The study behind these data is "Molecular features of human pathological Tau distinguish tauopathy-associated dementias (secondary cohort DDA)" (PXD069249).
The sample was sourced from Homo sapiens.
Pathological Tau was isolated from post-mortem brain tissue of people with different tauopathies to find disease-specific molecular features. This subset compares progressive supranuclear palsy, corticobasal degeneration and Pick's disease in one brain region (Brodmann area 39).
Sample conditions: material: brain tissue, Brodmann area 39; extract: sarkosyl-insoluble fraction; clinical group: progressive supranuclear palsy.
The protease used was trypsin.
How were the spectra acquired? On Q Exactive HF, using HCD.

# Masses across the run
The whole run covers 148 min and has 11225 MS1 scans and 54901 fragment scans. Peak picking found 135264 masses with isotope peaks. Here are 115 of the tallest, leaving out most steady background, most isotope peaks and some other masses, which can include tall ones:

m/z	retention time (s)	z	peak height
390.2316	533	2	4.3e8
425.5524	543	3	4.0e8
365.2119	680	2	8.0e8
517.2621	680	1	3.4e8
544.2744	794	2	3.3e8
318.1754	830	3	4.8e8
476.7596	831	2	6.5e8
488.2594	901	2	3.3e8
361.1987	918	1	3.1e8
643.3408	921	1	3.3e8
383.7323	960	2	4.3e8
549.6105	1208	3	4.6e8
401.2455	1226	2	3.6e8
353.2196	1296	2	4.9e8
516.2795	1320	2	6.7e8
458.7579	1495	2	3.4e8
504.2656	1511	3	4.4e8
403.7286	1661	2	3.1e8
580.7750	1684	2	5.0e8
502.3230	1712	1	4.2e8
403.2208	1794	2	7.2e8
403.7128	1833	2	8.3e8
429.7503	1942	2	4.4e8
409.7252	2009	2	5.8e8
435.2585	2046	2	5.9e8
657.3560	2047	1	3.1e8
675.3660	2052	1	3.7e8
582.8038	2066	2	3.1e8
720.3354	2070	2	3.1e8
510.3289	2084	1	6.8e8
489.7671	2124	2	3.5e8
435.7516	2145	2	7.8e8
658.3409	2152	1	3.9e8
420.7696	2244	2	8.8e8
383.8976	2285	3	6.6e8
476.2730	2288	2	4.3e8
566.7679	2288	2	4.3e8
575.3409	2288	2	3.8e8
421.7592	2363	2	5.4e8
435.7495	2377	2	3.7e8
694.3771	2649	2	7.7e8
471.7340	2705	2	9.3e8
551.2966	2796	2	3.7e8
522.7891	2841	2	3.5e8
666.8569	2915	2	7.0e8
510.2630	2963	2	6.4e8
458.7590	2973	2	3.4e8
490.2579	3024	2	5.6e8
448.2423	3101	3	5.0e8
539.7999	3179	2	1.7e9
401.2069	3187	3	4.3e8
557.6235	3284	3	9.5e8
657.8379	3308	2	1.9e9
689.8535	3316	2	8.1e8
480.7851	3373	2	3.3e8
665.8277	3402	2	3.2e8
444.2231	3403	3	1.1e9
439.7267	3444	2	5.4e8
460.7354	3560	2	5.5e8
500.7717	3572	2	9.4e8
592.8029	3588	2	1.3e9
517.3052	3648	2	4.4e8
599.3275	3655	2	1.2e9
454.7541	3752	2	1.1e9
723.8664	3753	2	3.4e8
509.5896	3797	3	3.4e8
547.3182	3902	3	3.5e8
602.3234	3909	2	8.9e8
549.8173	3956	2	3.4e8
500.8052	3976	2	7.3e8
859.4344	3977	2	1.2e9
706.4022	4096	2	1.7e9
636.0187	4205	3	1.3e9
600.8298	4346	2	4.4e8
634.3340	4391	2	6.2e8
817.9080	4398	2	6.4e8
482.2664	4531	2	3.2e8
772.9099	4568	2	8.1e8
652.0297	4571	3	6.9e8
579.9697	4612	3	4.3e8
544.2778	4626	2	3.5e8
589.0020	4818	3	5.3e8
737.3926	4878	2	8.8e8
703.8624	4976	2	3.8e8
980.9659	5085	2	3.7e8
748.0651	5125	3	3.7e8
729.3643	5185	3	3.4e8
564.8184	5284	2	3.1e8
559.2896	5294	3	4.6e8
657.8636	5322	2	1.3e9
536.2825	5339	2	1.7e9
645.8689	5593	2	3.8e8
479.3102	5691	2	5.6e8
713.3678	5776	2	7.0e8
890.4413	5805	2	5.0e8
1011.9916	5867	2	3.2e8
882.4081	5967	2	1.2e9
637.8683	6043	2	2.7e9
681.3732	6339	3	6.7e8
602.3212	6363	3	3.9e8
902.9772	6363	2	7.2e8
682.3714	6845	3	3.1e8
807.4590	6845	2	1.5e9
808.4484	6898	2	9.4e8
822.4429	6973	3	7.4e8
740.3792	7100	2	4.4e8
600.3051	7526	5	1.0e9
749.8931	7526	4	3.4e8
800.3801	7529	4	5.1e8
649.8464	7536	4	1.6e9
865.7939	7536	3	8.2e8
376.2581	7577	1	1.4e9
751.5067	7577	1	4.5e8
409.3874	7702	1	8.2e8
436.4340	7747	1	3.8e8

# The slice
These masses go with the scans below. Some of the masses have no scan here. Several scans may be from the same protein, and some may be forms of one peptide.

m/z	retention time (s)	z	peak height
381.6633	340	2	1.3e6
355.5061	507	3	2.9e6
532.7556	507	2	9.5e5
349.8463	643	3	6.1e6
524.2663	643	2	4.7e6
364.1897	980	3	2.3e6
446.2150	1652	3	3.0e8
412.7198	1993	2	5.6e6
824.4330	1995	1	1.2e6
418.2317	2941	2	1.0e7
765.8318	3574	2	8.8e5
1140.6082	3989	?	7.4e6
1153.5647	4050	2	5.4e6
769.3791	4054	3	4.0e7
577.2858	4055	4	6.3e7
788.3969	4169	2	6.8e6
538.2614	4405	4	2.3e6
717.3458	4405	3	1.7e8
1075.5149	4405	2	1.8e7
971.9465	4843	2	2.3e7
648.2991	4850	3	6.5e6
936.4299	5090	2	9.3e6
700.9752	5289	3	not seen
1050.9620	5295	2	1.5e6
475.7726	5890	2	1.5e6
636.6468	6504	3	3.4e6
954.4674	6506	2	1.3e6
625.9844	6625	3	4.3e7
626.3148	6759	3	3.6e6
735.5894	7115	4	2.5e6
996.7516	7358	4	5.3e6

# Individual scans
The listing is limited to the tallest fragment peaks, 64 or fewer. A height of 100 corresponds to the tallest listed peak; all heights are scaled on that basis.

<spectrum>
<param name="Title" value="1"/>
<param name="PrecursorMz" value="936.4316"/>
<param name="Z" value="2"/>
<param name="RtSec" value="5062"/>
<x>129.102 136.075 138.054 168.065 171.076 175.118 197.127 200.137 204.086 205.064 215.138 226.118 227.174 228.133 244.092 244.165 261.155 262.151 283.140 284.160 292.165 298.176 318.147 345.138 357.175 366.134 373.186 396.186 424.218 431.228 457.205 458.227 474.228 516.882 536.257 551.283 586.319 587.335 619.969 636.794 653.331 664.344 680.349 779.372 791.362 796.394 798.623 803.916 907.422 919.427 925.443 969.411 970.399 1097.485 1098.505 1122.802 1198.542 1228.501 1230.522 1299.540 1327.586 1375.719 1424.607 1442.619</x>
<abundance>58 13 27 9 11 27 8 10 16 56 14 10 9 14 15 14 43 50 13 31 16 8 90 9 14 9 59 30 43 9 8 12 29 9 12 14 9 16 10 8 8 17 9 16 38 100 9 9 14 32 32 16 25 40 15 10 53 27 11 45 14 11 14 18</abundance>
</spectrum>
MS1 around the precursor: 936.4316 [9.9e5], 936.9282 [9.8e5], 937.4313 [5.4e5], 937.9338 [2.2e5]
Likeliest peptide: TCLLNETGDEPFQYKN
Match probability: 0.99
Runners-up: none
Source protein: Glutamine synthetase (GLUL, P15104)
Interpreted peaks:
| m/z | ion |
|---|---|
| 136.075 | imm. Y |
| 205.064 | b2 |
| 261.155 | y2 |
| 318.147 | b3 |
| 345.138 | internal NET |
| 357.175 | internal LNE |
| 373.186 | internal PFQ |
| 424.218 | y3 |
| 431.228 | b4 |
| 664.344 | internal PFQYK |
| 779.372 | y6-NH3 |
| 796.394 | y6 |
| 907.422 | y7-H2O |
| 925.443 | y7 |
| 1097.485 | y9 |
| 1198.542 | y10 |
| 1327.586 | y11 |
| 1424.607 | y12-NH3 |

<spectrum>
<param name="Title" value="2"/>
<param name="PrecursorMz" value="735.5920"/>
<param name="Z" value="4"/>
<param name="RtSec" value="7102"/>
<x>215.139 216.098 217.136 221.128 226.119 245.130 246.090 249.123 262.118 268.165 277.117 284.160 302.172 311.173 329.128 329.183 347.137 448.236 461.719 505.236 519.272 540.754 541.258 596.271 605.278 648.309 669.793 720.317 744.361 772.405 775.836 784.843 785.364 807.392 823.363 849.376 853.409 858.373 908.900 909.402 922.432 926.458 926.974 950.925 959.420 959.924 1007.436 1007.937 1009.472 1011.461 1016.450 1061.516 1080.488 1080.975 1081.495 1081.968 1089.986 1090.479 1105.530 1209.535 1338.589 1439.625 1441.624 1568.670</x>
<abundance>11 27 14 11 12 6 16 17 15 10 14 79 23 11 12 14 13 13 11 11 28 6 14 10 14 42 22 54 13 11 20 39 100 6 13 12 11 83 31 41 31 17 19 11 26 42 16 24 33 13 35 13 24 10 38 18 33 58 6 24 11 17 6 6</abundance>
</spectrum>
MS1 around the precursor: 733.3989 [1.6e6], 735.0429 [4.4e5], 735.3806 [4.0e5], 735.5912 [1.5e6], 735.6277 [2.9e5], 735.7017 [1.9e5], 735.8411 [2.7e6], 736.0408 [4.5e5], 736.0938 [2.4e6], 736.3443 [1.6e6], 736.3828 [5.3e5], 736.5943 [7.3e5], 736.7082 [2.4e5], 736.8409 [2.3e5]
Likeliest peptide: STLMNTLFNTTFETEEASHHEAC[Propionamide]VR
Match probability: 0.70
Runners-up: another sequence or form, 0.30
Source protein: Septin-8 (SEPTIN8, Q92599), if the peptide is right
Interpreted peaks:
| m/z | ion |
|---|---|
| 215.139 | internal TL |
| 216.098 | internal NT |
| 217.136 | internal LM-CO |
| 221.128 | internal TF-CO |
| 245.130 | internal LM |
| 246.090 | internal MN |
| 249.123 | internal TF |
| 262.118 | internal FN |
| 277.117 | internal FE |
| 284.160 | b3-H2O |
| 302.172 | b3 |
| 311.173 | internal NTL-H2O |
| 329.128 | internal MNT-H2O |
| 329.183 | internal NTL |
| 347.137 | internal MNT |
| 448.236 | y3 |
| 461.719 | y7^2 |
| 505.236 | y8^2 |
| 519.272 | y4 |
| 540.754 | y9^2 |
| 596.271 | y10-H2O^2 |
| 605.278 | y10^2 |
| 648.309 | b6 |
| 669.793 | y11^2 |
| 720.317 | y12^2 |
| 744.361 | b7-NH3 |
| 775.836 | y13-H2O^2 |
| 784.843 | y13^2 |
| 785.364 | y6 |
| 849.376 | y14-H2O^2 |
| 858.373 | y14^2 |
| 908.900 | y15^2 |
| 909.402 | y15^2+i |
| 922.432 | y7 |
| 950.925 | y16-NH3^2 |
| 959.420 | y16^2 |
| 959.924 | y16^2+i |
| 1007.436 | y17-H2O^2 |
| 1007.937 | y17-NH3^2 |
| 1009.472 | y8 |
| 1016.450 | y17^2 |
| 1080.488 | y9 |
| 1080.975 | y18-H2O^2 |
| 1089.986 | y18^2 |
| 1090.479 | y18^2+i |
| 1105.530 | b10-H2O |
| 1209.535 | y10 |
| 1338.589 | y11 |
| 1439.625 | y12 |
| 1568.670 | y13 |

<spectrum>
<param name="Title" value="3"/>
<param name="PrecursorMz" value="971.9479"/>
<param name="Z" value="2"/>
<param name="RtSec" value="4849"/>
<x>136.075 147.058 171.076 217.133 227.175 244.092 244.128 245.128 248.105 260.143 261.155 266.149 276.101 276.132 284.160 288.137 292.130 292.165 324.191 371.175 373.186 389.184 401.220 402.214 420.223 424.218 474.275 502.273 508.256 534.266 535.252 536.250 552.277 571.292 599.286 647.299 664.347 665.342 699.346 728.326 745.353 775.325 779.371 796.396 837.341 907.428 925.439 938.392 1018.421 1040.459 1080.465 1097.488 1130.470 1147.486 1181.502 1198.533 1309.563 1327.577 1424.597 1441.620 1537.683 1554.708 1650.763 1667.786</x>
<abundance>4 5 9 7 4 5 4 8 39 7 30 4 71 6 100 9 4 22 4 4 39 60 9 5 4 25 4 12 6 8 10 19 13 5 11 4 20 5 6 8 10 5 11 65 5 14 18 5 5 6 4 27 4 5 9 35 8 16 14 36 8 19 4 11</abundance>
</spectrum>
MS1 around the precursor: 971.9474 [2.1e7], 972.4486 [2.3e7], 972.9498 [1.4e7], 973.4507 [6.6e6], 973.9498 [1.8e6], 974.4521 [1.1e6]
Compared with scan 1, the neutral mass is about 71.03 Da heavier. The peaks in common include that scan's y2, y3, y6, y7, y9, y10 and y11. Shifted by that mass: that scan's b2 to 276.101, b3 to 389.184, b4 to 502.273.
Likeliest peptide: TC[Propionamide]LLNETGDEPFQYKN
Match probability: 0.75
Runners-up: another sequence or form, 0.25
Source protein: Glutamine synthetase (GLUL, P15104), if the peptide is right
Interpreted peaks:
| m/z | ion |
|---|---|
| 136.075 | imm. Y |
| 217.133 | internal PF-CO |
| 227.175 | internal LL |
| 244.092 | internal NE |
| 244.128 | y2-NH3 |
| 245.128 | internal PF |
| 248.105 | a2 |
| 260.143 | internal C[Propionamide]L-CO |
| 261.155 | y2 |
| 276.101 | b2 |
| 276.132 | internal FQ |
| 288.137 | internal C[Propionamide]L |
| 292.130 | internal QY |
| 292.165 | internal YK |
| 371.175 | b3-H2O |
| 373.186 | internal PFQ |
| 389.184 | b3 |
| 401.220 | internal C[Propionamide]LL |
| 420.223 | internal QYK |
| 424.218 | y3 |
| 474.275 | a4 |
| 502.273 | b4 |
| 534.266 | y4-H2O |
| 535.252 | y4-NH3 |
| 536.250 | internal PFQY |
| 552.277 | y4 |
| 599.286 | b5-NH3 |
| 664.347 | internal PFQYK |
| 699.346 | y5 |
| 728.326 | b6-NH3 |
| 745.353 | b6 |
| 779.371 | y6-NH3 |
| 796.396 | y6 |
| 907.428 | y7-H2O |
| 925.439 | y7 |
| 1040.459 | y8 |
| 1080.465 | y9-NH3 |
| 1097.488 | y9 |
| 1130.470 | b10-NH3 |
| 1147.486 | b10 |
| 1181.502 | y10-NH3 |
| 1198.533 | y10 |
| 1309.563 | y11-H2O |
| 1327.577 | y11 |
| 1424.597 | y12-NH3 |
| 1441.620 | y12 |
| 1537.683 | y13-NH3 |
| 1554.708 | y13 |
| 1650.763 | y14-NH3 |
| 1667.786 | y14 |

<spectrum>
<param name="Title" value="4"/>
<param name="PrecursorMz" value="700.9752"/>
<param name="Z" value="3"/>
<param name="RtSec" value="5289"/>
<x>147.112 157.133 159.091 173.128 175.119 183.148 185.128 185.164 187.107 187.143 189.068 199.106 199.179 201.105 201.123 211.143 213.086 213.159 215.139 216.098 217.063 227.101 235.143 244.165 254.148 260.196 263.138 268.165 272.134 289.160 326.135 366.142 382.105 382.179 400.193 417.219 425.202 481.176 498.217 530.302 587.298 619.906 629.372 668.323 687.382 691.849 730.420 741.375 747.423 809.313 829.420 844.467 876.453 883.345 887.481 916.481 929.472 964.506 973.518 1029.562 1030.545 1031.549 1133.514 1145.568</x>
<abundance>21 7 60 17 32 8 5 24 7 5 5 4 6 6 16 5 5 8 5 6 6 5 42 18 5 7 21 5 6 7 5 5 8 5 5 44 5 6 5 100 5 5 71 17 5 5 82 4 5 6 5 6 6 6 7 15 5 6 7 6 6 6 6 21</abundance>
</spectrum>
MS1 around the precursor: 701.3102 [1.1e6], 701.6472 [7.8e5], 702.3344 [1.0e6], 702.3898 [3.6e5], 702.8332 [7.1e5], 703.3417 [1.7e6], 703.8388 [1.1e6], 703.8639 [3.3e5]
Likeliest peptide: VYCDMNTEN[Deamidated]GGWTVIQNR
Match probability: 0.90
Runners-up: none
Source protein: Fibrinogen beta chain (FGB, P02675)
Interpreted peaks:
| m/z | ion |
|---|---|
| 159.091 | imm. W |
| 173.128 | internal TV-CO |
| 175.119 | y1 |
| 185.164 | internal VI-CO |
| 201.123 | internal TV |
| 213.159 | internal VI |
| 216.098 | internal NT |
| 235.143 | a2 |
| 263.138 | b2 |
| 272.134 | y2-NH3 |
| 289.160 | y2 |
| 382.105 | internal YCD |
| 400.193 | y3-NH3 |
| 417.219 | y3 |
| 481.176 | b4 |
| 530.302 | y4 |
| 629.372 | y5 |
| 730.420 | y6 |
| 973.518 | y8 |
| 1030.545 | y9 |
| 1031.549 | y9+i |
| 1145.568 | y10 |

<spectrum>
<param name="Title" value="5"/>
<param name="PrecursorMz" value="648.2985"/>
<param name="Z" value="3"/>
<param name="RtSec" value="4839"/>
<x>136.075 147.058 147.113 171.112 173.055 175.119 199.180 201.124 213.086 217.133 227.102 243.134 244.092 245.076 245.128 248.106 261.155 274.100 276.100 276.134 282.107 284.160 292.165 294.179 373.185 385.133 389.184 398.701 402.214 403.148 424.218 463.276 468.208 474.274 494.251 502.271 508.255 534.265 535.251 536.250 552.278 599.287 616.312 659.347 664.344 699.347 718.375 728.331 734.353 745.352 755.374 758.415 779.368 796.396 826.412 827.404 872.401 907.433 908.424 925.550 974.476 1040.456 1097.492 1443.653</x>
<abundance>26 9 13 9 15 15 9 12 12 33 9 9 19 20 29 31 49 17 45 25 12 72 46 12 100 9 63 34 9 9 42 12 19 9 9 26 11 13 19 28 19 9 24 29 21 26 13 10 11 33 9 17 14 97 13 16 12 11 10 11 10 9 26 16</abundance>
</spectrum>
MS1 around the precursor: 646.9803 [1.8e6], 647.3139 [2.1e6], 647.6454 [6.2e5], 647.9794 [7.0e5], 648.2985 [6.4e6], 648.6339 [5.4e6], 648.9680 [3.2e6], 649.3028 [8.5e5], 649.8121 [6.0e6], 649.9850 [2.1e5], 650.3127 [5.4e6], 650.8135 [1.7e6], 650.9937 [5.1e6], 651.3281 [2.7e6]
Compared with scan 1, the neutral mass is about 71.03 Da heavier. Recurring here: scan 1's y2, y3, y6 and y9.
Likeliest peptide: TC[Propionamide]LLNETGDEPFQYKN
Match probability: 0.75
Runners-up: another sequence or form, 0.25
Source protein: Glutamine synthetase (GLUL, P15104), if the peptide is right
Interpreted peaks:
| m/z | ion |
|---|---|
| 136.075 | imm. Y |
| 173.055 | internal GD |
| 217.133 | internal PF-CO |
| 227.102 | internal EP |
| 244.092 | internal NE |
| 245.076 | internal DE |
| 245.128 | internal PF |
| 248.106 | a2 |
| 261.155 | y2 |
| 274.100 | internal TGD |
| 276.100 | b2 |
| 276.134 | internal FQ |
| 292.165 | internal YK |
| 373.185 | internal PFQ |
| 389.184 | b3 |
| 398.701 | y6^2 |
| 403.148 | internal ETGD |
| 424.218 | y3 |
| 474.274 | a4 |
| 502.271 | b4 |
| 534.265 | y4-H2O |
| 535.251 | y4-NH3 |
| 536.250 | internal PFQY |
| 552.278 | y4 |
| 599.287 | b5-NH3 |
| 616.312 | b5 |
| 664.344 | internal PFQYK |
| 699.347 | y5 |
| 728.331 | b6-NH3 |
| 745.352 | b6 |
| 779.368 | y6-NH3 |
| 796.396 | y6 |
| 907.433 | y7-H2O |
| 908.424 | y7-NH3 |
| 1040.456 | y8 |
| 1097.492 | y9 |

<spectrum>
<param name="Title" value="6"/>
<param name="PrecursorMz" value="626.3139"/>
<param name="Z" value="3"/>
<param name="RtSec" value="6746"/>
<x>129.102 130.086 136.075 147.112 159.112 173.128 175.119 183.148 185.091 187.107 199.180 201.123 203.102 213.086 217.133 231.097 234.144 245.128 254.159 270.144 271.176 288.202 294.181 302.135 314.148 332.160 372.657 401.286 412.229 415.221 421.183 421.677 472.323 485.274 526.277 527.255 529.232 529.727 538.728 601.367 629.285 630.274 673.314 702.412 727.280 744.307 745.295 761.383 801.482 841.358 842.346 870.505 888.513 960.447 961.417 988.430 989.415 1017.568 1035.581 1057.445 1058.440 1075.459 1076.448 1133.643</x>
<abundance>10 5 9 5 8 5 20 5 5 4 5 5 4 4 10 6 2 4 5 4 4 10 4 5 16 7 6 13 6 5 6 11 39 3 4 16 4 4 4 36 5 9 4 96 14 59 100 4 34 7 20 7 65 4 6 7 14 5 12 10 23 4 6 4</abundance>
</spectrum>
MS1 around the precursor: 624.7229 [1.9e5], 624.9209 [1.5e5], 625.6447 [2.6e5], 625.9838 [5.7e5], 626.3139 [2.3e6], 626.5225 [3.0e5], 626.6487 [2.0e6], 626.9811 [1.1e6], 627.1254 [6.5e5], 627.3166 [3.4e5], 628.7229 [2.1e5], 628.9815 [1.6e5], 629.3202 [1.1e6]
Likeliest peptide: RPSAN[Deamidated]CDPFSVTEALIR
Match probability: 0.80
Runners-up: RPSANCDPFSVTEALIR isolated at M+1, 0.10
Either deamidation, or the instrument picked a heavier isotope.
Source protein: Glutamine synthetase (GLUL, P15104)
Interpreted peaks for the leading candidate:
| m/z | ion |
|---|---|
| 159.112 | internal SV-CO |
| 173.128 | internal VT-CO |
| 175.119 | y1 |
| 185.091 | internal PS |
| 187.107 | internal SV |
| 201.123 | internal VT |
| 203.102 | internal TE-CO |
| 213.086 | internal DP |
| 217.133 | internal PF-CO |
| 231.097 | internal TE |
| 245.128 | internal PF |
| 254.159 | b2 |
| 271.176 | y2-NH3 |
| 288.202 | y2 |
| 302.135 | internal TEA |
| 314.148 | internal PFS-H2O |
| 332.160 | internal PFS |
| 401.286 | y3 |
| 412.229 | b4 |
| 415.221 | internal TEAL |
| 421.677 | b8^2 |
| 472.323 | y4 |
| 527.255 | b5 |
| 538.728 | b10^2 |
| 601.367 | y5 |
| 702.412 | y6 |
| 727.280 | b7-H2O |
| 745.295 | b7 |
| 801.482 | y7 |
| 842.346 | b8 |
| 870.505 | y8-H2O |
| 888.513 | y8 |
| 961.417 | a9 |
| 989.415 | b9 |
| 1017.568 | y9-H2O |
| 1035.581 | y9 |
| 1058.440 | b10-H2O |
| 1076.448 | b10 |

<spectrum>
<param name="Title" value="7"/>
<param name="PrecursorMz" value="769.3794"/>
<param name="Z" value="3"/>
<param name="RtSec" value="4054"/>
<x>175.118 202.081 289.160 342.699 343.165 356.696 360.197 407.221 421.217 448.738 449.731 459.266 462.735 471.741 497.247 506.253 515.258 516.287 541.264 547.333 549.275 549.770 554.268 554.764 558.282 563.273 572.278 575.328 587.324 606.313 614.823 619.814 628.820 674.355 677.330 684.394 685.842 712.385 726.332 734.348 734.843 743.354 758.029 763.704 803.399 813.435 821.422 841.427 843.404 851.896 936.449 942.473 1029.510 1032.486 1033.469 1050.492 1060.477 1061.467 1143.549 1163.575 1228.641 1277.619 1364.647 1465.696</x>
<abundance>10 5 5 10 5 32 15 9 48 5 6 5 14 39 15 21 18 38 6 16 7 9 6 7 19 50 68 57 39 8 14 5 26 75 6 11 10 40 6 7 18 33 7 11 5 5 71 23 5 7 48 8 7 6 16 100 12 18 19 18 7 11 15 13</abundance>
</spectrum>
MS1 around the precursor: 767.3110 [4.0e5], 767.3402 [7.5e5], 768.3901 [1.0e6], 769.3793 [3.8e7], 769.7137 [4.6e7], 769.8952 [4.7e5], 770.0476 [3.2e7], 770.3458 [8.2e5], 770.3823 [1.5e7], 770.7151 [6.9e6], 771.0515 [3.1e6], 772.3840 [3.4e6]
Likeliest peptide: RLTGFHETSNINDFSAGVANR
Match probability: 0.99
Runners-up: none
Source protein: Glutamine synthetase (GLUL, P15104)
Interpreted peaks:
| m/z | ion |
|---|---|
| 175.118 | y1 |
| 202.081 | internal SN |
| 289.160 | y2 |
| 356.696 | b6^2 |
| 360.197 | y3 |
| 421.217 | b7^2 |
| 459.266 | y4 |
| 462.735 | b8-H2O^2 |
| 471.741 | b8^2 |
| 506.253 | b9-H2O^2 |
| 515.258 | b9^2 |
| 516.287 | y5 |
| 547.333 | a5 |
| 563.273 | b10-H2O^2 |
| 572.278 | b10^2 |
| 575.328 | b5 |
| 587.324 | y6 |
| 619.814 | b11-H2O^2 |
| 628.820 | b11^2 |
| 674.355 | y7 |
| 677.330 | b12-NH3^2 |
| 684.394 | a6 |
| 685.842 | b12^2 |
| 712.385 | b6 |
| 734.348 | b13-H2O^2 |
| 734.843 | b13-NH3^2 |
| 743.354 | b13^2 |
| 763.704 | parent-NH3^3 |
| 813.435 | a7 |
| 821.422 | y8 |
| 841.427 | b7 |
| 851.896 | b15-NH3^2 |
| 936.449 | y9 |
| 942.473 | b8 |
| 1029.510 | b9 |
| 1032.486 | y10-H2O |
| 1033.469 | y10-NH3 |
| 1050.492 | y10 |
| 1143.549 | b10 |
| 1163.575 | y11 |
| 1277.619 | y12 |
| 1364.647 | y13 |
| 1465.696 | y14 |

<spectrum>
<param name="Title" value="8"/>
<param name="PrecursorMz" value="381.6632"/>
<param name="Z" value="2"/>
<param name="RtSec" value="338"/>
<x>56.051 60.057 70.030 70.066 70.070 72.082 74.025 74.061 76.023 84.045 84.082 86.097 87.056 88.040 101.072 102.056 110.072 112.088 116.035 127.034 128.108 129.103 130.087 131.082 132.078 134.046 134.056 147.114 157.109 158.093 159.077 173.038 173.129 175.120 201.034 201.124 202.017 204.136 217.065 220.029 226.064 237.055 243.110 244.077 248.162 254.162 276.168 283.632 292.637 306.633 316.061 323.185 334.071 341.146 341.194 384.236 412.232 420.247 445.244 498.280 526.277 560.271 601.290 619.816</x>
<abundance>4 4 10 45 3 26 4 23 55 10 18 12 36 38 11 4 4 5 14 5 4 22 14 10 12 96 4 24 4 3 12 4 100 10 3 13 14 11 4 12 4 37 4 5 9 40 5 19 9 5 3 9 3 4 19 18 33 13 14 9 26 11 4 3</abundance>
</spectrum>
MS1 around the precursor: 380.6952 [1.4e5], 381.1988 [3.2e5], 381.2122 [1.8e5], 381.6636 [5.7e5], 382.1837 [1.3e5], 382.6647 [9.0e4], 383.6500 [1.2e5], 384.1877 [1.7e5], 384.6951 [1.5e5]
Likeliest peptide: RPSANCD
Match probability: 0.95
Runners-up: none
Source protein: Glutamine synthetase (GLUL, P15104)
Interpreted peaks:
| m/z | ion |
|---|---|
| 70.066 | imm. P |
| 87.056 | imm. N |
| 88.040 | imm. D |
| 112.088 | imm. R-NH3 |
| 116.035 | y1-H2O |
| 134.046 | y1 |
| 237.055 | y2 |
| 254.162 | b2 |
| 306.633 | b6-NH3^2 |
| 323.185 | b3-H2O |
| 334.071 | y3-NH3 |
| 341.194 | b3 |
| 384.236 | a4 |
| 412.232 | b4 |
| 498.280 | a5 |
| 526.277 | b5 |

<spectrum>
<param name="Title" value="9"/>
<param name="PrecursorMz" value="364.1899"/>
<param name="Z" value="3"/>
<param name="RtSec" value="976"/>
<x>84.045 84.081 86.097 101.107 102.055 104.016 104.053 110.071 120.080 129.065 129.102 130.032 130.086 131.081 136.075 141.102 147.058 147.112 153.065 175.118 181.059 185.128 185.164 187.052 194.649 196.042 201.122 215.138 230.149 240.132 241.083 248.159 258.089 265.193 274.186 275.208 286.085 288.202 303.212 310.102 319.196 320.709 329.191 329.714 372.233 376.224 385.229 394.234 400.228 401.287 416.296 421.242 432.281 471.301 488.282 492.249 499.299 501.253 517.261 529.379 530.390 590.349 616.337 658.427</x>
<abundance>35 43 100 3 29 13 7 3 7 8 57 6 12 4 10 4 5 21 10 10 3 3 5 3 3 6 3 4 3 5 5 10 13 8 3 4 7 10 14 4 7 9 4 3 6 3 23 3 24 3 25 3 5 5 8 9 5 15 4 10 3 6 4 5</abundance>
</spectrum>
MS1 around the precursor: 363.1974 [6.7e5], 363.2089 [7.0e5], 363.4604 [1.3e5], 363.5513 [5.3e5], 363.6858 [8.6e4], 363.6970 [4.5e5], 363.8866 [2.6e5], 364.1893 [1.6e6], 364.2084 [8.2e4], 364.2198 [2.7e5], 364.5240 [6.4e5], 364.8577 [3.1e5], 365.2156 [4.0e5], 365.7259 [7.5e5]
Likeliest peptide: EC[Propionamide]EEIIRK
Match probability: 0.75
Runners-up: another sequence or form, 0.25
Source protein: Fibrinogen beta chain (FGB, P02675), if the peptide is right
Interpreted peaks:
| m/z | ion |
|---|---|
| 84.045 | imm. E-H2O |
| 84.081 | imm. K-NH3 |
| 86.097 | imm. L/I |
| 101.107 | imm. K |
| 102.055 | a1 |
| 129.102 | y1-H2O |
| 130.086 | y1-NH3 |
| 147.112 | y1 |
| 265.193 | y4^2 |
| 286.085 | b2-H2O |
| 303.212 | y2 |
| 320.709 | y5-H2O^2 |
| 329.714 | y5^2 |
| 385.229 | y6-H2O^2 |
| 394.234 | y6^2 |
| 416.296 | y3 |
| 529.379 | y4 |
| 658.427 | y5 |

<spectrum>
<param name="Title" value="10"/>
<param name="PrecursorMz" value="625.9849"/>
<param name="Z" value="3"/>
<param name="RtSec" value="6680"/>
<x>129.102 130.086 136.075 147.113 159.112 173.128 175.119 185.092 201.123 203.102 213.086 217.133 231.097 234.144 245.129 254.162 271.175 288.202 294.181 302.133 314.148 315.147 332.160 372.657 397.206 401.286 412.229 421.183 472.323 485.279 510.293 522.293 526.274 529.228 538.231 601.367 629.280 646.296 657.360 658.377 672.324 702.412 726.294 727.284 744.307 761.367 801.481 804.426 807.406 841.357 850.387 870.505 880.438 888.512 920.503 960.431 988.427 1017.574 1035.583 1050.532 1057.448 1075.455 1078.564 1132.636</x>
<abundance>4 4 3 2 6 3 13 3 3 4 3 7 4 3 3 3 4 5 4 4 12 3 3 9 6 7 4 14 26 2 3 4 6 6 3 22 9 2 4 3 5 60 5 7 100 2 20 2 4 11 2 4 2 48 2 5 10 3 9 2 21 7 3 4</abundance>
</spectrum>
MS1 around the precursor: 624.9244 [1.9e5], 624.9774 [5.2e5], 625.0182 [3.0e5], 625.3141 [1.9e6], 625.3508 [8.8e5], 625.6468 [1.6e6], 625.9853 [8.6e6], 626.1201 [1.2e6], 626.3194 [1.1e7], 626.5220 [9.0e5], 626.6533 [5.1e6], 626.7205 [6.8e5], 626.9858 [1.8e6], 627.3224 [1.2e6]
Compared with scan 8, the neutral mass is about 1113.62 Da heavier. Shared peaks include scan 8's b2, b4 and b5.
Likeliest peptide: RPSANCDPFSVTEALIR
Match probability: 0.99
Runners-up: none
Source protein: Glutamine synthetase (GLUL, P15104)
Interpreted peaks:
| m/z | ion |
|---|---|
| 173.128 | internal VT-CO |
| 175.119 | y1 |
| 185.092 | internal PS |
| 201.123 | internal VT |
| 203.102 | internal TE-CO |
| 213.086 | internal DP |
| 217.133 | internal PF-CO |
| 231.097 | internal TE |
| 245.129 | internal PF |
| 254.162 | b2 |
| 271.175 | y2-NH3 |
| 288.202 | y2 |
| 302.133 | internal TEA |
| 314.148 | internal PFS-H2O |
| 315.147 | b6^2 |
| 332.160 | internal PFS |
| 372.657 | b7^2 |
| 401.286 | y3 |
| 412.229 | b4 |
| 421.183 | b8^2 |
| 472.323 | y4 |
| 526.274 | b5 |
| 529.228 | b10-H2O^2 |
| 538.231 | b10^2 |
| 601.367 | y5 |
| 629.280 | b6 |
| 702.412 | y6 |
| 726.294 | b7-H2O |
| 727.284 | b7-NH3 |
| 744.307 | b7 |
| 801.481 | y7 |
| 841.357 | b8 |
| 870.505 | y8-H2O |
| 888.512 | y8 |
| 960.431 | a9 |
| 988.427 | b9 |
| 1017.574 | y9-H2O |
| 1035.583 | y9 |
| 1057.448 | b10-H2O |
| 1075.455 | b10 |
| 1132.636 | y10 |

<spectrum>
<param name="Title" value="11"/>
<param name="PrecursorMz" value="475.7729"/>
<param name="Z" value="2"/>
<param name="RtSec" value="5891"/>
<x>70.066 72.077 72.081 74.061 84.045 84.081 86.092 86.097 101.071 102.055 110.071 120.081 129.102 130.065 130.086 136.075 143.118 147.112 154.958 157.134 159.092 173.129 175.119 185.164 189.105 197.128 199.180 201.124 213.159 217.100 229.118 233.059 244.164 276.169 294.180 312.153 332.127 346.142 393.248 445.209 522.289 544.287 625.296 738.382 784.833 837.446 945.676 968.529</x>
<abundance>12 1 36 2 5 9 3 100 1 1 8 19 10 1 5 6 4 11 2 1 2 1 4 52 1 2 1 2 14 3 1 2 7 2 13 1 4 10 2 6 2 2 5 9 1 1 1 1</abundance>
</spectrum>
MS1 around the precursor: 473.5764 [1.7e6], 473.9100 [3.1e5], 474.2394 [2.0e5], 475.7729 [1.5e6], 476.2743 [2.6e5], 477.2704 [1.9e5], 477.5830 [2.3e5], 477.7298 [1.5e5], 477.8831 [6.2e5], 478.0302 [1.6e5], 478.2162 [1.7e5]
Likeliest peptide: LVLCEVFK
Match probability: 0.99
Runners-up: none
Source protein: Glutamine synthetase (GLUL, P15104)
Interpreted peaks:
| m/z | ion |
|---|---|
| 72.081 | imm. V |
| 84.045 | imm. E-H2O |
| 84.081 | imm. K-NH3 |
| 86.097 | imm. L/I |
| 102.055 | imm. E |
| 120.081 | imm. F |
| 129.102 | y1-H2O |
| 130.086 | y1-NH3 |
| 147.112 | y1 |
| 185.164 | a2 |
| 189.105 | internal LC-CO |
| 201.124 | internal EV-CO |
| 213.159 | b2 |
| 217.100 | internal LC |
| 229.118 | internal EV |
| 233.059 | internal CE |
| 276.169 | y2-H2O |
| 294.180 | y2 |
| 332.127 | internal CEV |
| 346.142 | internal LCE |
| 393.248 | y3 |
| 445.209 | internal VLCE |
| 522.289 | y4 |
| 625.296 | y5 |
| 738.382 | y6 |
| 837.446 | y7 |

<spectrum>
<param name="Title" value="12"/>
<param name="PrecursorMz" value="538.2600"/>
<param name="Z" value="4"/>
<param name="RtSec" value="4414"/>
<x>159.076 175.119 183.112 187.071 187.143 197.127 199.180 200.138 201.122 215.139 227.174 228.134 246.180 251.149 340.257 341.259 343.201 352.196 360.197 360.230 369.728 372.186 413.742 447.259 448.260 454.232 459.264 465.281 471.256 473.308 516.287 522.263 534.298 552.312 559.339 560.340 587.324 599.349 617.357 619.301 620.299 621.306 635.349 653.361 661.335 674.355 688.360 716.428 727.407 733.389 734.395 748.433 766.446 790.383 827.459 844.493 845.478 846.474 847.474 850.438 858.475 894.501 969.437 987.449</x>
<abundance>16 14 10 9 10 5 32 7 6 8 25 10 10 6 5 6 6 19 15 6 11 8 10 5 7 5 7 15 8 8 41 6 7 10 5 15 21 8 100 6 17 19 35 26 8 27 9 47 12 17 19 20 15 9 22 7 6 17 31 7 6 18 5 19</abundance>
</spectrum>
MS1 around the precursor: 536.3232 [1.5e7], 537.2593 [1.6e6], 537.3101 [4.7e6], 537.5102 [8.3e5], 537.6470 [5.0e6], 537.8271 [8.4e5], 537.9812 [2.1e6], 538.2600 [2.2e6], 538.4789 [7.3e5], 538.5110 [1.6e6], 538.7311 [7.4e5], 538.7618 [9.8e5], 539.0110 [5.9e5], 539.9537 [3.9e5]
Compared with scan 7, the neutral mass is about 156.11 Da lighter. Recurring here: scan 7's y1, y3, y4, y5, y6 and y7. Shifted by that mass: that scan's b10 to 987.449 (b9 here).
Likeliest peptide: LTGFHETSNINDFSAGVANR
Match probability: 0.90
Runners-up: none
Source protein: Glutamine synthetase (GLUL, P15104)
Interpreted peaks:
| m/z | ion |
|---|---|
| 175.119 | y1 |
| 187.143 | a2 |
| 197.127 | b2-H2O |
| 215.139 | b2 |
| 360.197 | y3 |
| 459.264 | y4 |
| 516.287 | y5 |
| 587.324 | y6 |
| 674.355 | y7 |
| 969.437 | b9-H2O |
| 987.449 | b9 |

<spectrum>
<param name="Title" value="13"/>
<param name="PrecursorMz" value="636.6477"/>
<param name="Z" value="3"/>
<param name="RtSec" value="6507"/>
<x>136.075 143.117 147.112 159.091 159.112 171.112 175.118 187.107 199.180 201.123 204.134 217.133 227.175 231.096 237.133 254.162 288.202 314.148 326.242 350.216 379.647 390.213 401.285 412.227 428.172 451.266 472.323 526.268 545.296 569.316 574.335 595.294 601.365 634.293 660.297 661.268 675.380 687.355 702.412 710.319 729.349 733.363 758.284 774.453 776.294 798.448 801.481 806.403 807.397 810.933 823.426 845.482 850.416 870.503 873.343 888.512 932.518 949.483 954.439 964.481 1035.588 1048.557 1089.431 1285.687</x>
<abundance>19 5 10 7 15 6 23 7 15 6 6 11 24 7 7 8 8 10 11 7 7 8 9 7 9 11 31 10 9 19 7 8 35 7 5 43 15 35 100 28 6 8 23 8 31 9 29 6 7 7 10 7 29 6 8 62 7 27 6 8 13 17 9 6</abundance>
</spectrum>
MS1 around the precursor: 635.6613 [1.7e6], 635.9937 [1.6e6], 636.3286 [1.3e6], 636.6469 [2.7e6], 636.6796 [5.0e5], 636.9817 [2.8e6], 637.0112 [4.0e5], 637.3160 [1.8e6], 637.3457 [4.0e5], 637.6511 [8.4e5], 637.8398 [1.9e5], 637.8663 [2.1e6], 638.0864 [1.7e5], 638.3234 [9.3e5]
Against scan 10, this peptide measures about 31.99 Da heavier. The peaks in common include scan 10's y2, y3, y4, y5, y6, y7, y8 and y9. Moved by the same mass: that scan's b6 to 661.268, b7 to 776.294, b8 to 873.343.
Likeliest peptide: RPSANC[Dioxidation]DPFSVTEALIR
Match probability: 0.90
Runners-up: none
Source protein: Glutamine synthetase (GLUL, P15104)
Interpreted peaks:
| m/z | ion |
|---|---|
| 159.112 | internal SV-CO |
| 175.118 | y1 |
| 187.107 | internal SV |
| 199.180 | internal LI-CO |
| 201.123 | internal VT |
| 227.175 | internal LI |
| 231.096 | internal TE |
| 237.133 | b2-NH3 |
| 254.162 | b2 |
| 288.202 | y2 |
| 379.647 | b7-H2O^2 |
| 401.285 | y3 |
| 412.227 | b4 |
| 428.172 | b8-H2O^2 |
| 472.323 | y4 |
| 526.268 | b5 |
| 601.365 | y5 |
| 661.268 | b6 |
| 702.412 | y6 |
| 758.284 | b7-H2O |
| 776.294 | b7 |
| 801.481 | y7 |
| 870.503 | y8-H2O |
| 873.343 | b8 |
| 888.512 | y8 |
| 1035.588 | y9 |
| 1089.431 | b10-H2O |

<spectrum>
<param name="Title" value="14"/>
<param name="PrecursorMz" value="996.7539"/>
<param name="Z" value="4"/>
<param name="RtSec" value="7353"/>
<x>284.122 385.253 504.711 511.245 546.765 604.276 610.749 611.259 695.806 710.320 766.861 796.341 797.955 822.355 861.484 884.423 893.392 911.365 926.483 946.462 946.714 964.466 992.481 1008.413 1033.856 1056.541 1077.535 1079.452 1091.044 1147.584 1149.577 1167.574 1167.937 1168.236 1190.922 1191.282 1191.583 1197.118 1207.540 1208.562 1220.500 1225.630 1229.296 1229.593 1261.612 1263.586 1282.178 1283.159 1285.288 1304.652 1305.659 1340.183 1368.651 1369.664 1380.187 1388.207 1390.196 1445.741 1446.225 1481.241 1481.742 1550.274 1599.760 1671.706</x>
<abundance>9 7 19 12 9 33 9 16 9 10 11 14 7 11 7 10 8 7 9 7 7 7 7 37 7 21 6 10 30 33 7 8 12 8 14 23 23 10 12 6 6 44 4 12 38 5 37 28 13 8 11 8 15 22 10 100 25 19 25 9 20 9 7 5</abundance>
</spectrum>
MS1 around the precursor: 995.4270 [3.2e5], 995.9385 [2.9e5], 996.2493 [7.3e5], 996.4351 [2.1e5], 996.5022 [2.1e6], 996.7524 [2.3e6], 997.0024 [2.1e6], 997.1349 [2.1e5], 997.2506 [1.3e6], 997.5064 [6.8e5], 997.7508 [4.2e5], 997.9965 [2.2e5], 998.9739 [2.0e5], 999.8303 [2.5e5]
Likeliest peptide: KAPDAGGC[Propionamide]LHADPDLGVLCPTGCQLQEALLQQERPIR
Match probability: 0.35
Runners-up: another sequence or form, 0.65
Source protein: Fibrinogen beta chain (FGB, P02675), if the peptide is right
Interpreted peaks:
| m/z | ion |
|---|---|
| 385.253 | y3 |
| 511.245 | b10^2 |
| 546.765 | b11^2 |
| 604.276 | b12^2 |
| 710.320 | b14^2 |
| 766.861 | b15^2 |
| 861.484 | y14^2 |
| 884.423 | b9 |
| 926.483 | y25^3 |
| 992.481 | parent-NH3^4 |
| 1191.583 | y33^3 |
| 1207.540 | b12 |

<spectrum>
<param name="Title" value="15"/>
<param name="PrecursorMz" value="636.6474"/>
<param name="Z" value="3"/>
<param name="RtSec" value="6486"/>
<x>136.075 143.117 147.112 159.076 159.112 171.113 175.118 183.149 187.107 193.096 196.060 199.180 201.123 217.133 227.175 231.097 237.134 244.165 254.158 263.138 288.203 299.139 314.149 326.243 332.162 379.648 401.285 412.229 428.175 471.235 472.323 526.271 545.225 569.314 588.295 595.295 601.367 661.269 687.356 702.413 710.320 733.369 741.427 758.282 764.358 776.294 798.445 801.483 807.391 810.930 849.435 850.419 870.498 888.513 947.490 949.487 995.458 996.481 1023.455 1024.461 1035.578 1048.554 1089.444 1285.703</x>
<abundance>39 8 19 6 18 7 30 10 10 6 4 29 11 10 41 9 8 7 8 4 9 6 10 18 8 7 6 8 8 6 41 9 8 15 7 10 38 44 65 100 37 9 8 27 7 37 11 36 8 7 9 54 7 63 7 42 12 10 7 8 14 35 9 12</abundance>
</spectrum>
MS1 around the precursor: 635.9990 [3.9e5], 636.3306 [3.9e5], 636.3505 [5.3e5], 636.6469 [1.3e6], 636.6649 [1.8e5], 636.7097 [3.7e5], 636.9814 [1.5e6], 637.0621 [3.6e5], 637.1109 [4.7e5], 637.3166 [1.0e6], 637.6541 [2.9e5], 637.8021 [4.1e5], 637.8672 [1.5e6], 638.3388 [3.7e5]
Same precursor as scan 13 and at about the same time. Recurring here: scan 13's y2, y3, y4, y5, y6, y7, y8 and y9.
Likeliest peptide: RPSANC[Dioxidation]DPFSVTEALIR
Match probability: 0.90
Runners-up: none
Source protein: Glutamine synthetase (GLUL, P15104)
Interpreted peaks:
| m/z | ion |
|---|---|
| 159.076 | internal SA |
| 159.112 | internal SV-CO |
| 175.118 | y1 |
| 187.107 | internal SV |
| 199.180 | internal LI-CO |
| 201.123 | internal VT |
| 227.175 | internal LI |
| 231.097 | internal TE |
| 237.134 | b2-NH3 |
| 254.158 | b2 |
| 288.203 | y2 |
| 314.149 | internal PFS-H2O |
| 332.162 | internal PFS |
| 379.648 | b7-H2O^2 |
| 401.285 | y3 |
| 412.229 | b4 |
| 428.175 | b8-H2O^2 |
| 472.323 | y4 |
| 526.271 | b5 |
| 545.225 | b10-H2O^2 |
| 601.367 | y5 |
| 661.269 | b6 |
| 702.413 | y6 |
| 758.282 | b7-H2O |
| 776.294 | b7 |
| 801.483 | y7 |
| 870.498 | y8-H2O |
| 888.513 | y8 |
| 1035.578 | y9 |
| 1089.444 | b10-H2O |

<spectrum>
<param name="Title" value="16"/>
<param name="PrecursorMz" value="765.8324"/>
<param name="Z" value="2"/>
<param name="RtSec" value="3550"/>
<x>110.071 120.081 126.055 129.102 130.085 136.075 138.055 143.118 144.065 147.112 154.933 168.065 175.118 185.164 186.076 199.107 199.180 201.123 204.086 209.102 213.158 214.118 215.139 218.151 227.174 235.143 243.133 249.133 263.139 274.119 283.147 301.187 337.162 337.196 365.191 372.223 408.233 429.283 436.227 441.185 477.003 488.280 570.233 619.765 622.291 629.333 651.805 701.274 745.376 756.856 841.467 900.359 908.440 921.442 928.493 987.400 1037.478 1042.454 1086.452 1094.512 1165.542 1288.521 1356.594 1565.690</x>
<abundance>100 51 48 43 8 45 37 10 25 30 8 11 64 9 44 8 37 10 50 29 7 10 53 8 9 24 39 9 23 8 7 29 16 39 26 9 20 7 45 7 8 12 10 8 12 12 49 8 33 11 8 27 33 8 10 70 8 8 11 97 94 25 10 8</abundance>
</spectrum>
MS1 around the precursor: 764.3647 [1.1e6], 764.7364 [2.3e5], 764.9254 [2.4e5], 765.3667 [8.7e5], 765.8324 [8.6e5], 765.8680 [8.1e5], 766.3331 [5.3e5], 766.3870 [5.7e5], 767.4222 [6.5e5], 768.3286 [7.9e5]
Likeliest peptide: LESDVSAQMEYCR
Match probability: 0.99
Runners-up: none
Source protein: Fibrinogen beta chain (FGB, P02675)
Interpreted peaks:
| m/z | ion |
|---|---|
| 136.075 | imm. Y |
| 175.118 | y1 |
| 215.139 | a2 |
| 243.133 | b2 |
| 441.185 | y3 |
| 570.233 | y4 |
| 701.274 | y5 |
| 900.359 | y7 |
| 987.400 | y8 |
| 1086.452 | y9 |
| 1288.521 | y11 |

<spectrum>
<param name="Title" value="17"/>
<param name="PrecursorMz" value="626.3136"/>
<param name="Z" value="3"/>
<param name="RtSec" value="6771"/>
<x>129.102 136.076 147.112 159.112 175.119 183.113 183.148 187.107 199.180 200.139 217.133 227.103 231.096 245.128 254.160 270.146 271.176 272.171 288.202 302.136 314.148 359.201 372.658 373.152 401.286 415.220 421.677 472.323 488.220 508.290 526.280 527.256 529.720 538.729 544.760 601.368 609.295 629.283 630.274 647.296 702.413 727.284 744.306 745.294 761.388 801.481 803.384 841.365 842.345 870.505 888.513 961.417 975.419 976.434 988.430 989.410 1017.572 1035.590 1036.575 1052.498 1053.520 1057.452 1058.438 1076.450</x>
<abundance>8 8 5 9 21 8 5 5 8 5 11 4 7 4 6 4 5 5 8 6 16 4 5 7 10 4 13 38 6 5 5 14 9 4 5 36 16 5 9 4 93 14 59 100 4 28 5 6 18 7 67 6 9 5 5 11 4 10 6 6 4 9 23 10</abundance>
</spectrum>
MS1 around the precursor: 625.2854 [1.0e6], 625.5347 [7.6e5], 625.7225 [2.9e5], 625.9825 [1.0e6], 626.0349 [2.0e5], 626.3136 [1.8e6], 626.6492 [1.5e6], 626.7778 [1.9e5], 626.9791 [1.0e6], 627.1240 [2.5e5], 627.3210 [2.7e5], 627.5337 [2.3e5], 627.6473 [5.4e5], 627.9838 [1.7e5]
Against scan 10, the neutral mass is about 0.99 Da heavier. The peaks in common include that scan's y2, y3, y4, y5, y6, y7, y8 and y9. Shifted by that mass, divided by the ion's charge: scan 10's b5 to 527.256, b6 to 630.274, b7 to 745.294, b7^2 to 373.152, b8 to 842.345.
Likeliest peptide: RPSAN[Deamidated]CDPFSVTEALIR
Match probability: 0.95
Runners-up: none
Source protein: Glutamine synthetase (GLUL, P15104)
Interpreted peaks:
| m/z | ion |
|---|---|
| 159.112 | internal SV-CO |
| 175.119 | y1 |
| 187.107 | internal SV |
| 217.133 | internal PF-CO |
| 231.096 | internal TE |
| 245.128 | internal PF |
| 254.160 | b2 |
| 271.176 | y2-NH3 |
| 288.202 | y2 |
| 302.136 | internal TEA |
| 373.152 | b7^2 |
| 401.286 | y3 |
| 415.220 | internal TEAL |
| 421.677 | b8^2 |
| 472.323 | y4 |
| 527.256 | b5 |
| 529.720 | b10-H2O^2 |
| 538.729 | b10^2 |
| 601.368 | y5 |
| 630.274 | b6 |
| 702.413 | y6 |
| 727.284 | b7-H2O |
| 745.294 | b7 |
| 801.481 | y7 |
| 803.384 | y15-H2O^2 |
| 842.345 | b8 |
| 870.505 | y8-H2O |
| 888.513 | y8 |
| 961.417 | a9 |
| 989.410 | b9 |
| 1017.572 | y9-H2O |
| 1035.590 | y9 |
| 1058.438 | b10-H2O |
| 1076.450 | b10 |

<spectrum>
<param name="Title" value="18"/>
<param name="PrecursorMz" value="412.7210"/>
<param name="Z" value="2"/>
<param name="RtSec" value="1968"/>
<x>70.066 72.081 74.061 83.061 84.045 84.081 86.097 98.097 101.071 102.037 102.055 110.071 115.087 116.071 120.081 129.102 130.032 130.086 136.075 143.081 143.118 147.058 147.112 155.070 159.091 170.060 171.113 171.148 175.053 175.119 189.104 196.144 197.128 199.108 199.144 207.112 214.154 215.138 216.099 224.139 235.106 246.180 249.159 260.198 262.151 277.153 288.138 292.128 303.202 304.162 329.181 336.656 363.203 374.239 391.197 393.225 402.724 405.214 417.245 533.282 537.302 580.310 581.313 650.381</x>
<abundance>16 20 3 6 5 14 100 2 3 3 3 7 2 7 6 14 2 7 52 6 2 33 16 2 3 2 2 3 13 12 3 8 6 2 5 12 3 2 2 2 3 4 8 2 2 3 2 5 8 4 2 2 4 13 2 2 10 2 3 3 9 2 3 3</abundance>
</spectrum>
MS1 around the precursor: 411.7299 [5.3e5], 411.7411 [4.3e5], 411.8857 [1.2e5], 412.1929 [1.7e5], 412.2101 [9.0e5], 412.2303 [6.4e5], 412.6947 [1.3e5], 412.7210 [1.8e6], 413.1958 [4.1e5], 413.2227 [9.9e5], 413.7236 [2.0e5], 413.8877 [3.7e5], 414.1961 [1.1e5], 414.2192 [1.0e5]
Likeliest peptide: ACLYAGVK
Match probability: 0.99
Runners-up: none
Source protein: Glutamine synthetase (GLUL, P15104)
Interpreted peaks:
| m/z | ion |
|---|---|
| 72.081 | imm. V |
| 84.081 | imm. K-NH3 |
| 86.097 | imm. L/I |
| 129.102 | y1-H2O |
| 130.086 | y1-NH3 |
| 136.075 | imm. Y |
| 147.058 | a2 |
| 147.112 | y1 |
| 175.053 | b2 |
| 207.112 | internal YA-CO |
| 235.106 | internal YA |
| 246.180 | y2 |
| 249.159 | internal LY-CO |
| 277.153 | internal LY |
| 288.138 | b3 |
| 292.128 | internal YAG |
| 303.202 | y3 |
| 374.239 | y4 |
| 391.197 | internal YAGV |
| 405.214 | internal LYAG |
| 537.302 | y5 |
| 650.381 | y6 |

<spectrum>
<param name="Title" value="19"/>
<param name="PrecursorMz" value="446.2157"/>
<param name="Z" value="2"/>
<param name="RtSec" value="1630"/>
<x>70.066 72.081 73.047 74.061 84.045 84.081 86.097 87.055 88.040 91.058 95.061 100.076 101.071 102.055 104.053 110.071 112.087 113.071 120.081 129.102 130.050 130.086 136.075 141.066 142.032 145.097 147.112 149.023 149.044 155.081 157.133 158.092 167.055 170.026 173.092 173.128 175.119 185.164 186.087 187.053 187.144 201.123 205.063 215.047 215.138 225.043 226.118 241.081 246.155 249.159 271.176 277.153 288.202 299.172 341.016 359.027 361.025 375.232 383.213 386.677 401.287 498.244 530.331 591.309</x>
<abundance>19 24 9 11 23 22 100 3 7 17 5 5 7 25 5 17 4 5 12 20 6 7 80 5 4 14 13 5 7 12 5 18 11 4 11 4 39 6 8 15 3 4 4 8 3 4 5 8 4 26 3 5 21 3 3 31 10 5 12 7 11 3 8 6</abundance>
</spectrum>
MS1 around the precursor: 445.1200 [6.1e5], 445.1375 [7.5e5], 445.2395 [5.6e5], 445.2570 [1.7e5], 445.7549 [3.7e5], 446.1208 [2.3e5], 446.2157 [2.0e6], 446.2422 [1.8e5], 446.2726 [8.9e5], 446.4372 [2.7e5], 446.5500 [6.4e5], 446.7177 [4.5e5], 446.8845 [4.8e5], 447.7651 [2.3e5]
Likeliest peptide: ECEEIIR
Match probability: 0.95
Runners-up: none
Source protein: Fibrinogen beta chain (FGB, P02675)
Interpreted peaks:
| m/z | ion |
|---|---|
| 84.045 | imm. E-H2O |
| 86.097 | imm. L/I |
| 102.055 | a1 |
| 112.087 | imm. R-NH3 |
| 158.092 | y1-NH3 |
| 175.119 | y1 |
| 205.063 | a2 |
| 215.047 | b2-H2O |
| 271.176 | y2-NH3 |
| 288.202 | y2 |
| 401.287 | y3 |
| 530.331 | y4 |

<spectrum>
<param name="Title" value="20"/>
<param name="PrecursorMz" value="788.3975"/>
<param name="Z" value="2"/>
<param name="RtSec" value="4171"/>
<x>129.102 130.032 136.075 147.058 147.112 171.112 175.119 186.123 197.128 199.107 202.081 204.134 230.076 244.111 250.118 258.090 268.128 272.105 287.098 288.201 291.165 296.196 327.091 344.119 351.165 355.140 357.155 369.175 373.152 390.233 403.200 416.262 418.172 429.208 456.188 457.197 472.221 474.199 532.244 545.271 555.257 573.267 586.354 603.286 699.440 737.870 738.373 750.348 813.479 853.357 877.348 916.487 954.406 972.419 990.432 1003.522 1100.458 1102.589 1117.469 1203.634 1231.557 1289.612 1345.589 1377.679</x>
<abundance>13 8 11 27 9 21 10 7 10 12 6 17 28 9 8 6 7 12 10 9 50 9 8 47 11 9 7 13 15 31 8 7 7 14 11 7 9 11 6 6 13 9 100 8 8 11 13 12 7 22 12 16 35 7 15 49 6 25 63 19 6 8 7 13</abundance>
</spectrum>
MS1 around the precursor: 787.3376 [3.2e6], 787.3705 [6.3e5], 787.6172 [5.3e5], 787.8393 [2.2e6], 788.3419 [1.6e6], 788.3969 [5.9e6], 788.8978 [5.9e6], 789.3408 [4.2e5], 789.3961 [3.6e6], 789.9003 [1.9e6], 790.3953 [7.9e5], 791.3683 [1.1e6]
Likeliest peptide: TPC[Propionamide]TVSCNIPVVSGK
Match probability: 0.90
Runners-up: none
Source protein: Fibrinogen beta chain (FGB, P02675)
Interpreted peaks:
| m/z | ion |
|---|---|
| 129.102 | y1-H2O |
| 147.112 | y1 |
| 171.112 | a2 |
| 186.123 | y2-H2O |
| 197.128 | internal PV |
| 199.107 | b2 |
| 204.134 | y2 |
| 244.111 | internal PC[Propionamide]-CO |
| 272.105 | internal PC[Propionamide] |
| 291.165 | y3 |
| 296.196 | internal PVV |
| 355.140 | b3-H2O |
| 373.152 | b3 |
| 390.233 | y4 |
| 418.172 | internal SCNI |
| 456.188 | b4-H2O |
| 472.221 | internal PC[Propionamide]TV |
| 474.199 | b4 |
| 545.271 | a5 |
| 555.257 | b5-H2O |
| 573.267 | b5 |
| 586.354 | y6 |
| 699.440 | y7 |
| 737.870 | y14^2 |
| 738.373 | y14^2+i |
| 813.479 | y8 |
| 877.348 | b8 |
| 916.487 | y9 |
| 972.419 | b9-H2O |
| 990.432 | b9 |
| 1003.522 | y10 |
| 1102.589 | y11 |
| 1203.634 | y12 |
| 1377.679 | y13 |

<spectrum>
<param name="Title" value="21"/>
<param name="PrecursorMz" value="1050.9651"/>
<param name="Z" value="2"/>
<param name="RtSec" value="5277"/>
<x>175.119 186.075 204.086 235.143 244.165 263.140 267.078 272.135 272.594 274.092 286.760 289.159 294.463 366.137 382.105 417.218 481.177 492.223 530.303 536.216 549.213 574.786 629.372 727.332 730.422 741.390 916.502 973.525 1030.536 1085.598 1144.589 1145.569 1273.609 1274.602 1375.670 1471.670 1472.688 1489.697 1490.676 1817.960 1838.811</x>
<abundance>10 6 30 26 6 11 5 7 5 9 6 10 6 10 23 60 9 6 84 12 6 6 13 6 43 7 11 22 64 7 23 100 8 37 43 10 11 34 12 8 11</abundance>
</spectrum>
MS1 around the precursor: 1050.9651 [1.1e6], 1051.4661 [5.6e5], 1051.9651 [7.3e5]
The same neutral mass as scan 4, in a different charge state and at about the same time. The peaks in common include that scan's y2, y3, y4, y5, y6, y8, y9 and y10.
Likeliest peptide: VYCDMNTEN[Deamidated]GGWTVIQNR
Match probability: 0.98
Runners-up: none
Source protein: Fibrinogen beta chain (FGB, P02675)
Interpreted peaks:
| m/z | ion |
|---|---|
| 175.119 | y1 |
| 235.143 | a2 |
| 263.140 | b2 |
| 267.078 | internal YC |
| 272.135 | y2-NH3 |
| 289.159 | y2 |
| 382.105 | internal YCD |
| 417.218 | y3 |
| 481.177 | b4 |
| 530.303 | y4 |
| 629.372 | y5 |
| 730.422 | y6 |
| 916.502 | y7 |
| 973.525 | y8 |
| 1030.536 | y9 |
| 1145.569 | y10 |
| 1274.602 | y11 |
| 1375.670 | y12 |
| 1471.670 | y13-H2O |
| 1472.688 | y13-NH3 |
| 1489.697 | y13 |
| 1838.811 | y16 |

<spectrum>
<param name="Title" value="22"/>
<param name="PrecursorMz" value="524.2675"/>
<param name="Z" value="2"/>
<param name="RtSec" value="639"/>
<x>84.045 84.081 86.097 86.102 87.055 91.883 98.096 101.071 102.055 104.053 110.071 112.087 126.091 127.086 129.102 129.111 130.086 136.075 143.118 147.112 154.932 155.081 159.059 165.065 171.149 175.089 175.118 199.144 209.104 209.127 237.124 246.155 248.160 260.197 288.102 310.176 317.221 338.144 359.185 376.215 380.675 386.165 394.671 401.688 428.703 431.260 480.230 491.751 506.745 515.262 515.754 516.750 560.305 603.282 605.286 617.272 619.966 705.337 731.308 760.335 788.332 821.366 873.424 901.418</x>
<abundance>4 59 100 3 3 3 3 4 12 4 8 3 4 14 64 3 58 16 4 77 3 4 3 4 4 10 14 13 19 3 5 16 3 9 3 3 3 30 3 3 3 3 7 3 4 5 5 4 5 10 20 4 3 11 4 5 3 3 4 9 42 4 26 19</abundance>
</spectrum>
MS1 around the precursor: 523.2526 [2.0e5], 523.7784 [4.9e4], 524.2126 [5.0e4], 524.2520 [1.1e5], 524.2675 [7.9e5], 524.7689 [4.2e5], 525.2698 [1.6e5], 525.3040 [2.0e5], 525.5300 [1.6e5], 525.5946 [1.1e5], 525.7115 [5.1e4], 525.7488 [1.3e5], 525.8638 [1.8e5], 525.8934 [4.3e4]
Likeliest peptide: AMREENGLK
Match probability: 0.99
Runners-up: none
Source protein: Glutamine synthetase (GLUL, P15104)
Interpreted peaks:
| m/z | ion |
|---|---|
| 84.045 | imm. E-H2O |
| 84.081 | imm. K-NH3 |
| 86.097 | imm. L/I |
| 87.055 | imm. N |
| 102.055 | imm. E |
| 104.053 | imm. M |
| 112.087 | imm. R-NH3 |
| 129.102 | y1-H2O |
| 130.086 | y1-NH3 |
| 147.112 | y1 |
| 175.089 | a2 |
| 260.197 | y2 |
| 317.221 | y3 |
| 359.185 | b3 |
| 386.165 | b7-NH3^2 |
| 394.671 | b7^2 |
| 431.260 | y4 |
| 480.230 | y8-NH3^2 |
| 515.262 | parent-H2O^2 |
| 515.754 | parent-NH3^2 |
| 560.305 | y5 |
| 617.272 | b5 |
| 731.308 | b6 |
| 760.335 | a7 |
| 788.332 | b7 |
| 873.424 | a8 |
| 901.418 | b8 |

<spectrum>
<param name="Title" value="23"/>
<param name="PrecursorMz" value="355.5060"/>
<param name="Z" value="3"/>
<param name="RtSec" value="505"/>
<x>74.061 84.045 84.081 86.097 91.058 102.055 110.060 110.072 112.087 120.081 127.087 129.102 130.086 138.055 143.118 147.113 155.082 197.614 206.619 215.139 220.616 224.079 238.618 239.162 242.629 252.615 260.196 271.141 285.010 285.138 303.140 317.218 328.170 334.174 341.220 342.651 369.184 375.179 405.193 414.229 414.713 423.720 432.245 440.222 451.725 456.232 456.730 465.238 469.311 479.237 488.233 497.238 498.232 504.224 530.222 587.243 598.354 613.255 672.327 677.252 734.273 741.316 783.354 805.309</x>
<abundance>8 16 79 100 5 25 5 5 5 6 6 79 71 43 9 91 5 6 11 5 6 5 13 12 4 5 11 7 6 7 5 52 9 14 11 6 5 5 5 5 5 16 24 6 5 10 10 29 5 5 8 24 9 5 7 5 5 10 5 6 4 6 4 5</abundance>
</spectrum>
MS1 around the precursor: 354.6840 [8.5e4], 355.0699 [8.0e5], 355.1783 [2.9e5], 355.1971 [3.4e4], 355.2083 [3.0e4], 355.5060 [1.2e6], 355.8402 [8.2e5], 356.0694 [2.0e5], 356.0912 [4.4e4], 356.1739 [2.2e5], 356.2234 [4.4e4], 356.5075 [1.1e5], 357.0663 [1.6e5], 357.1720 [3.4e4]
Compared with scan 22, the neutral mass is about 16.98 Da heavier. The peaks in common include scan 22's y1, y2 and y3. Moved by the same mass: scan 22's b7 to 805.309.
Likeliest peptide: AM[Oxidation]REEN[Deamidated]GLK
Match probability: 0.99
Runners-up: none
Source protein: Glutamine synthetase (GLUL, P15104)
Interpreted peaks:
| m/z | ion |
|---|---|
| 74.061 | y1^2 |
| 84.045 | imm. E-H2O |
| 84.081 | imm. K-NH3 |
| 86.097 | imm. L/I |
| 102.055 | imm. E |
| 112.087 | imm. R-NH3 |
| 129.102 | y1-H2O |
| 130.086 | y1-NH3 |
| 147.113 | y1 |
| 155.082 | b2-CH4SO |
| 252.615 | b4^2 |
| 260.196 | y2 |
| 317.218 | y3 |
| 334.174 | parent-CH4SO^3 |
| 375.179 | b3 |
| 414.713 | y7-H2O^2 |
| 423.720 | y7^2 |
| 432.245 | y4 |
| 440.222 | b4-CH4SO |
| 465.238 | y8-CH4SO^2 |
| 488.233 | y8-H2O^2 |
| 497.238 | y8^2 |
| 504.224 | b4 |
| 530.222 | internal REEN[Deamidated] |
| 741.316 | b7-CH4SO |
| 805.309 | b7 |

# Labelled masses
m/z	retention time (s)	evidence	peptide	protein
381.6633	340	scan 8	RPSANCD	GLUL
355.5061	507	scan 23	AM[Oxidation]REEN[Deamidated]GLK	GLUL
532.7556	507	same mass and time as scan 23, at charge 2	AM[Oxidation]REEN[Deamidated]GLK	GLUL
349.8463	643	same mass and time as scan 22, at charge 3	AMREENGLK	GLUL
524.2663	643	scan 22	AMREENGLK	GLUL
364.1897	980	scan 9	EC[Propionamide]EEIIRK (uncertain)	FGB, if the peptide is right
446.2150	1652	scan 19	ECEEIIR	FGB
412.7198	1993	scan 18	ACLYAGVK	GLUL
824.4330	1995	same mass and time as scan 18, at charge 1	ACLYAGVK	GLUL
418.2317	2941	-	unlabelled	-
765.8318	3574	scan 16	LESDVSAQMEYCR	FGB
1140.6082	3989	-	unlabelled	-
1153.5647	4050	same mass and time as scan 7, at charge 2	RLTGFHETSNINDFSAGVANR	GLUL
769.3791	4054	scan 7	RLTGFHETSNINDFSAGVANR	GLUL
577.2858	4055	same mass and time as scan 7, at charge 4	RLTGFHETSNINDFSAGVANR	GLUL
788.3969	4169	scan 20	TPC[Propionamide]TVSCNIPVVSGK	FGB
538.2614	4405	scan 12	LTGFHETSNINDFSAGVANR	GLUL
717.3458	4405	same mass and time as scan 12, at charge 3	LTGFHETSNINDFSAGVANR	GLUL
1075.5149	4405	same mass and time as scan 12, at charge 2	LTGFHETSNINDFSAGVANR	GLUL
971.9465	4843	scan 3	TC[Propionamide]LLNETGDEPFQYKN (uncertain)	GLUL, if the peptide is right
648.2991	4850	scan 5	TC[Propionamide]LLNETGDEPFQYKN (uncertain)	GLUL, if the peptide is right
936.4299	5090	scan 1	TCLLNETGDEPFQYKN	GLUL
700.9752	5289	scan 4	VYCDMNTEN[Deamidated]GGWTVIQNR	FGB
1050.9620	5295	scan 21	VYCDMNTEN[Deamidated]GGWTVIQNR	FGB
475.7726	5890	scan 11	LVLCEVFK	GLUL
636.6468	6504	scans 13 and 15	RPSANC[Dioxidation]DPFSVTEALIR	GLUL
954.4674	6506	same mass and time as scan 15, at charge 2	RPSANC[Dioxidation]DPFSVTEALIR	GLUL
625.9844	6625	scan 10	RPSANCDPFSVTEALIR	GLUL
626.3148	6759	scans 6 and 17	RPSAN[Deamidated]CDPFSVTEALIR	GLUL
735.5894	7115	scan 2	STLMNTLFNTTFETEEASHHEAC[Propionamide]VR (uncertain)	SEPTIN8, if the peptide is right
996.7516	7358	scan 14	KAPDAGGC[Propionamide]LHADPDLGVLCPTGCQLQEALLQQERPIR (only a guess)	FGB, if the peptide is right

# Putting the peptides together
- Scans 1, 6, 7, 8, 10, 11, 12, 13, 15, 17, 18, 22 and 23: 8 peptides of Glutamine synthetase (GLUL, P15104). These scans cover residues 96-103, 182-189, 260-268, 299-319 and 341-373 of its 373 residues. Scans 3 and 5 may belong here too.
- Scans 4, 16, 19, 20 and 21: 4 peptides of Fibrinogen beta chain (FGB, P02675). These scans cover residues 212-246 and 268-285 of its 491 residues. Scans 9 and 14 may belong here too.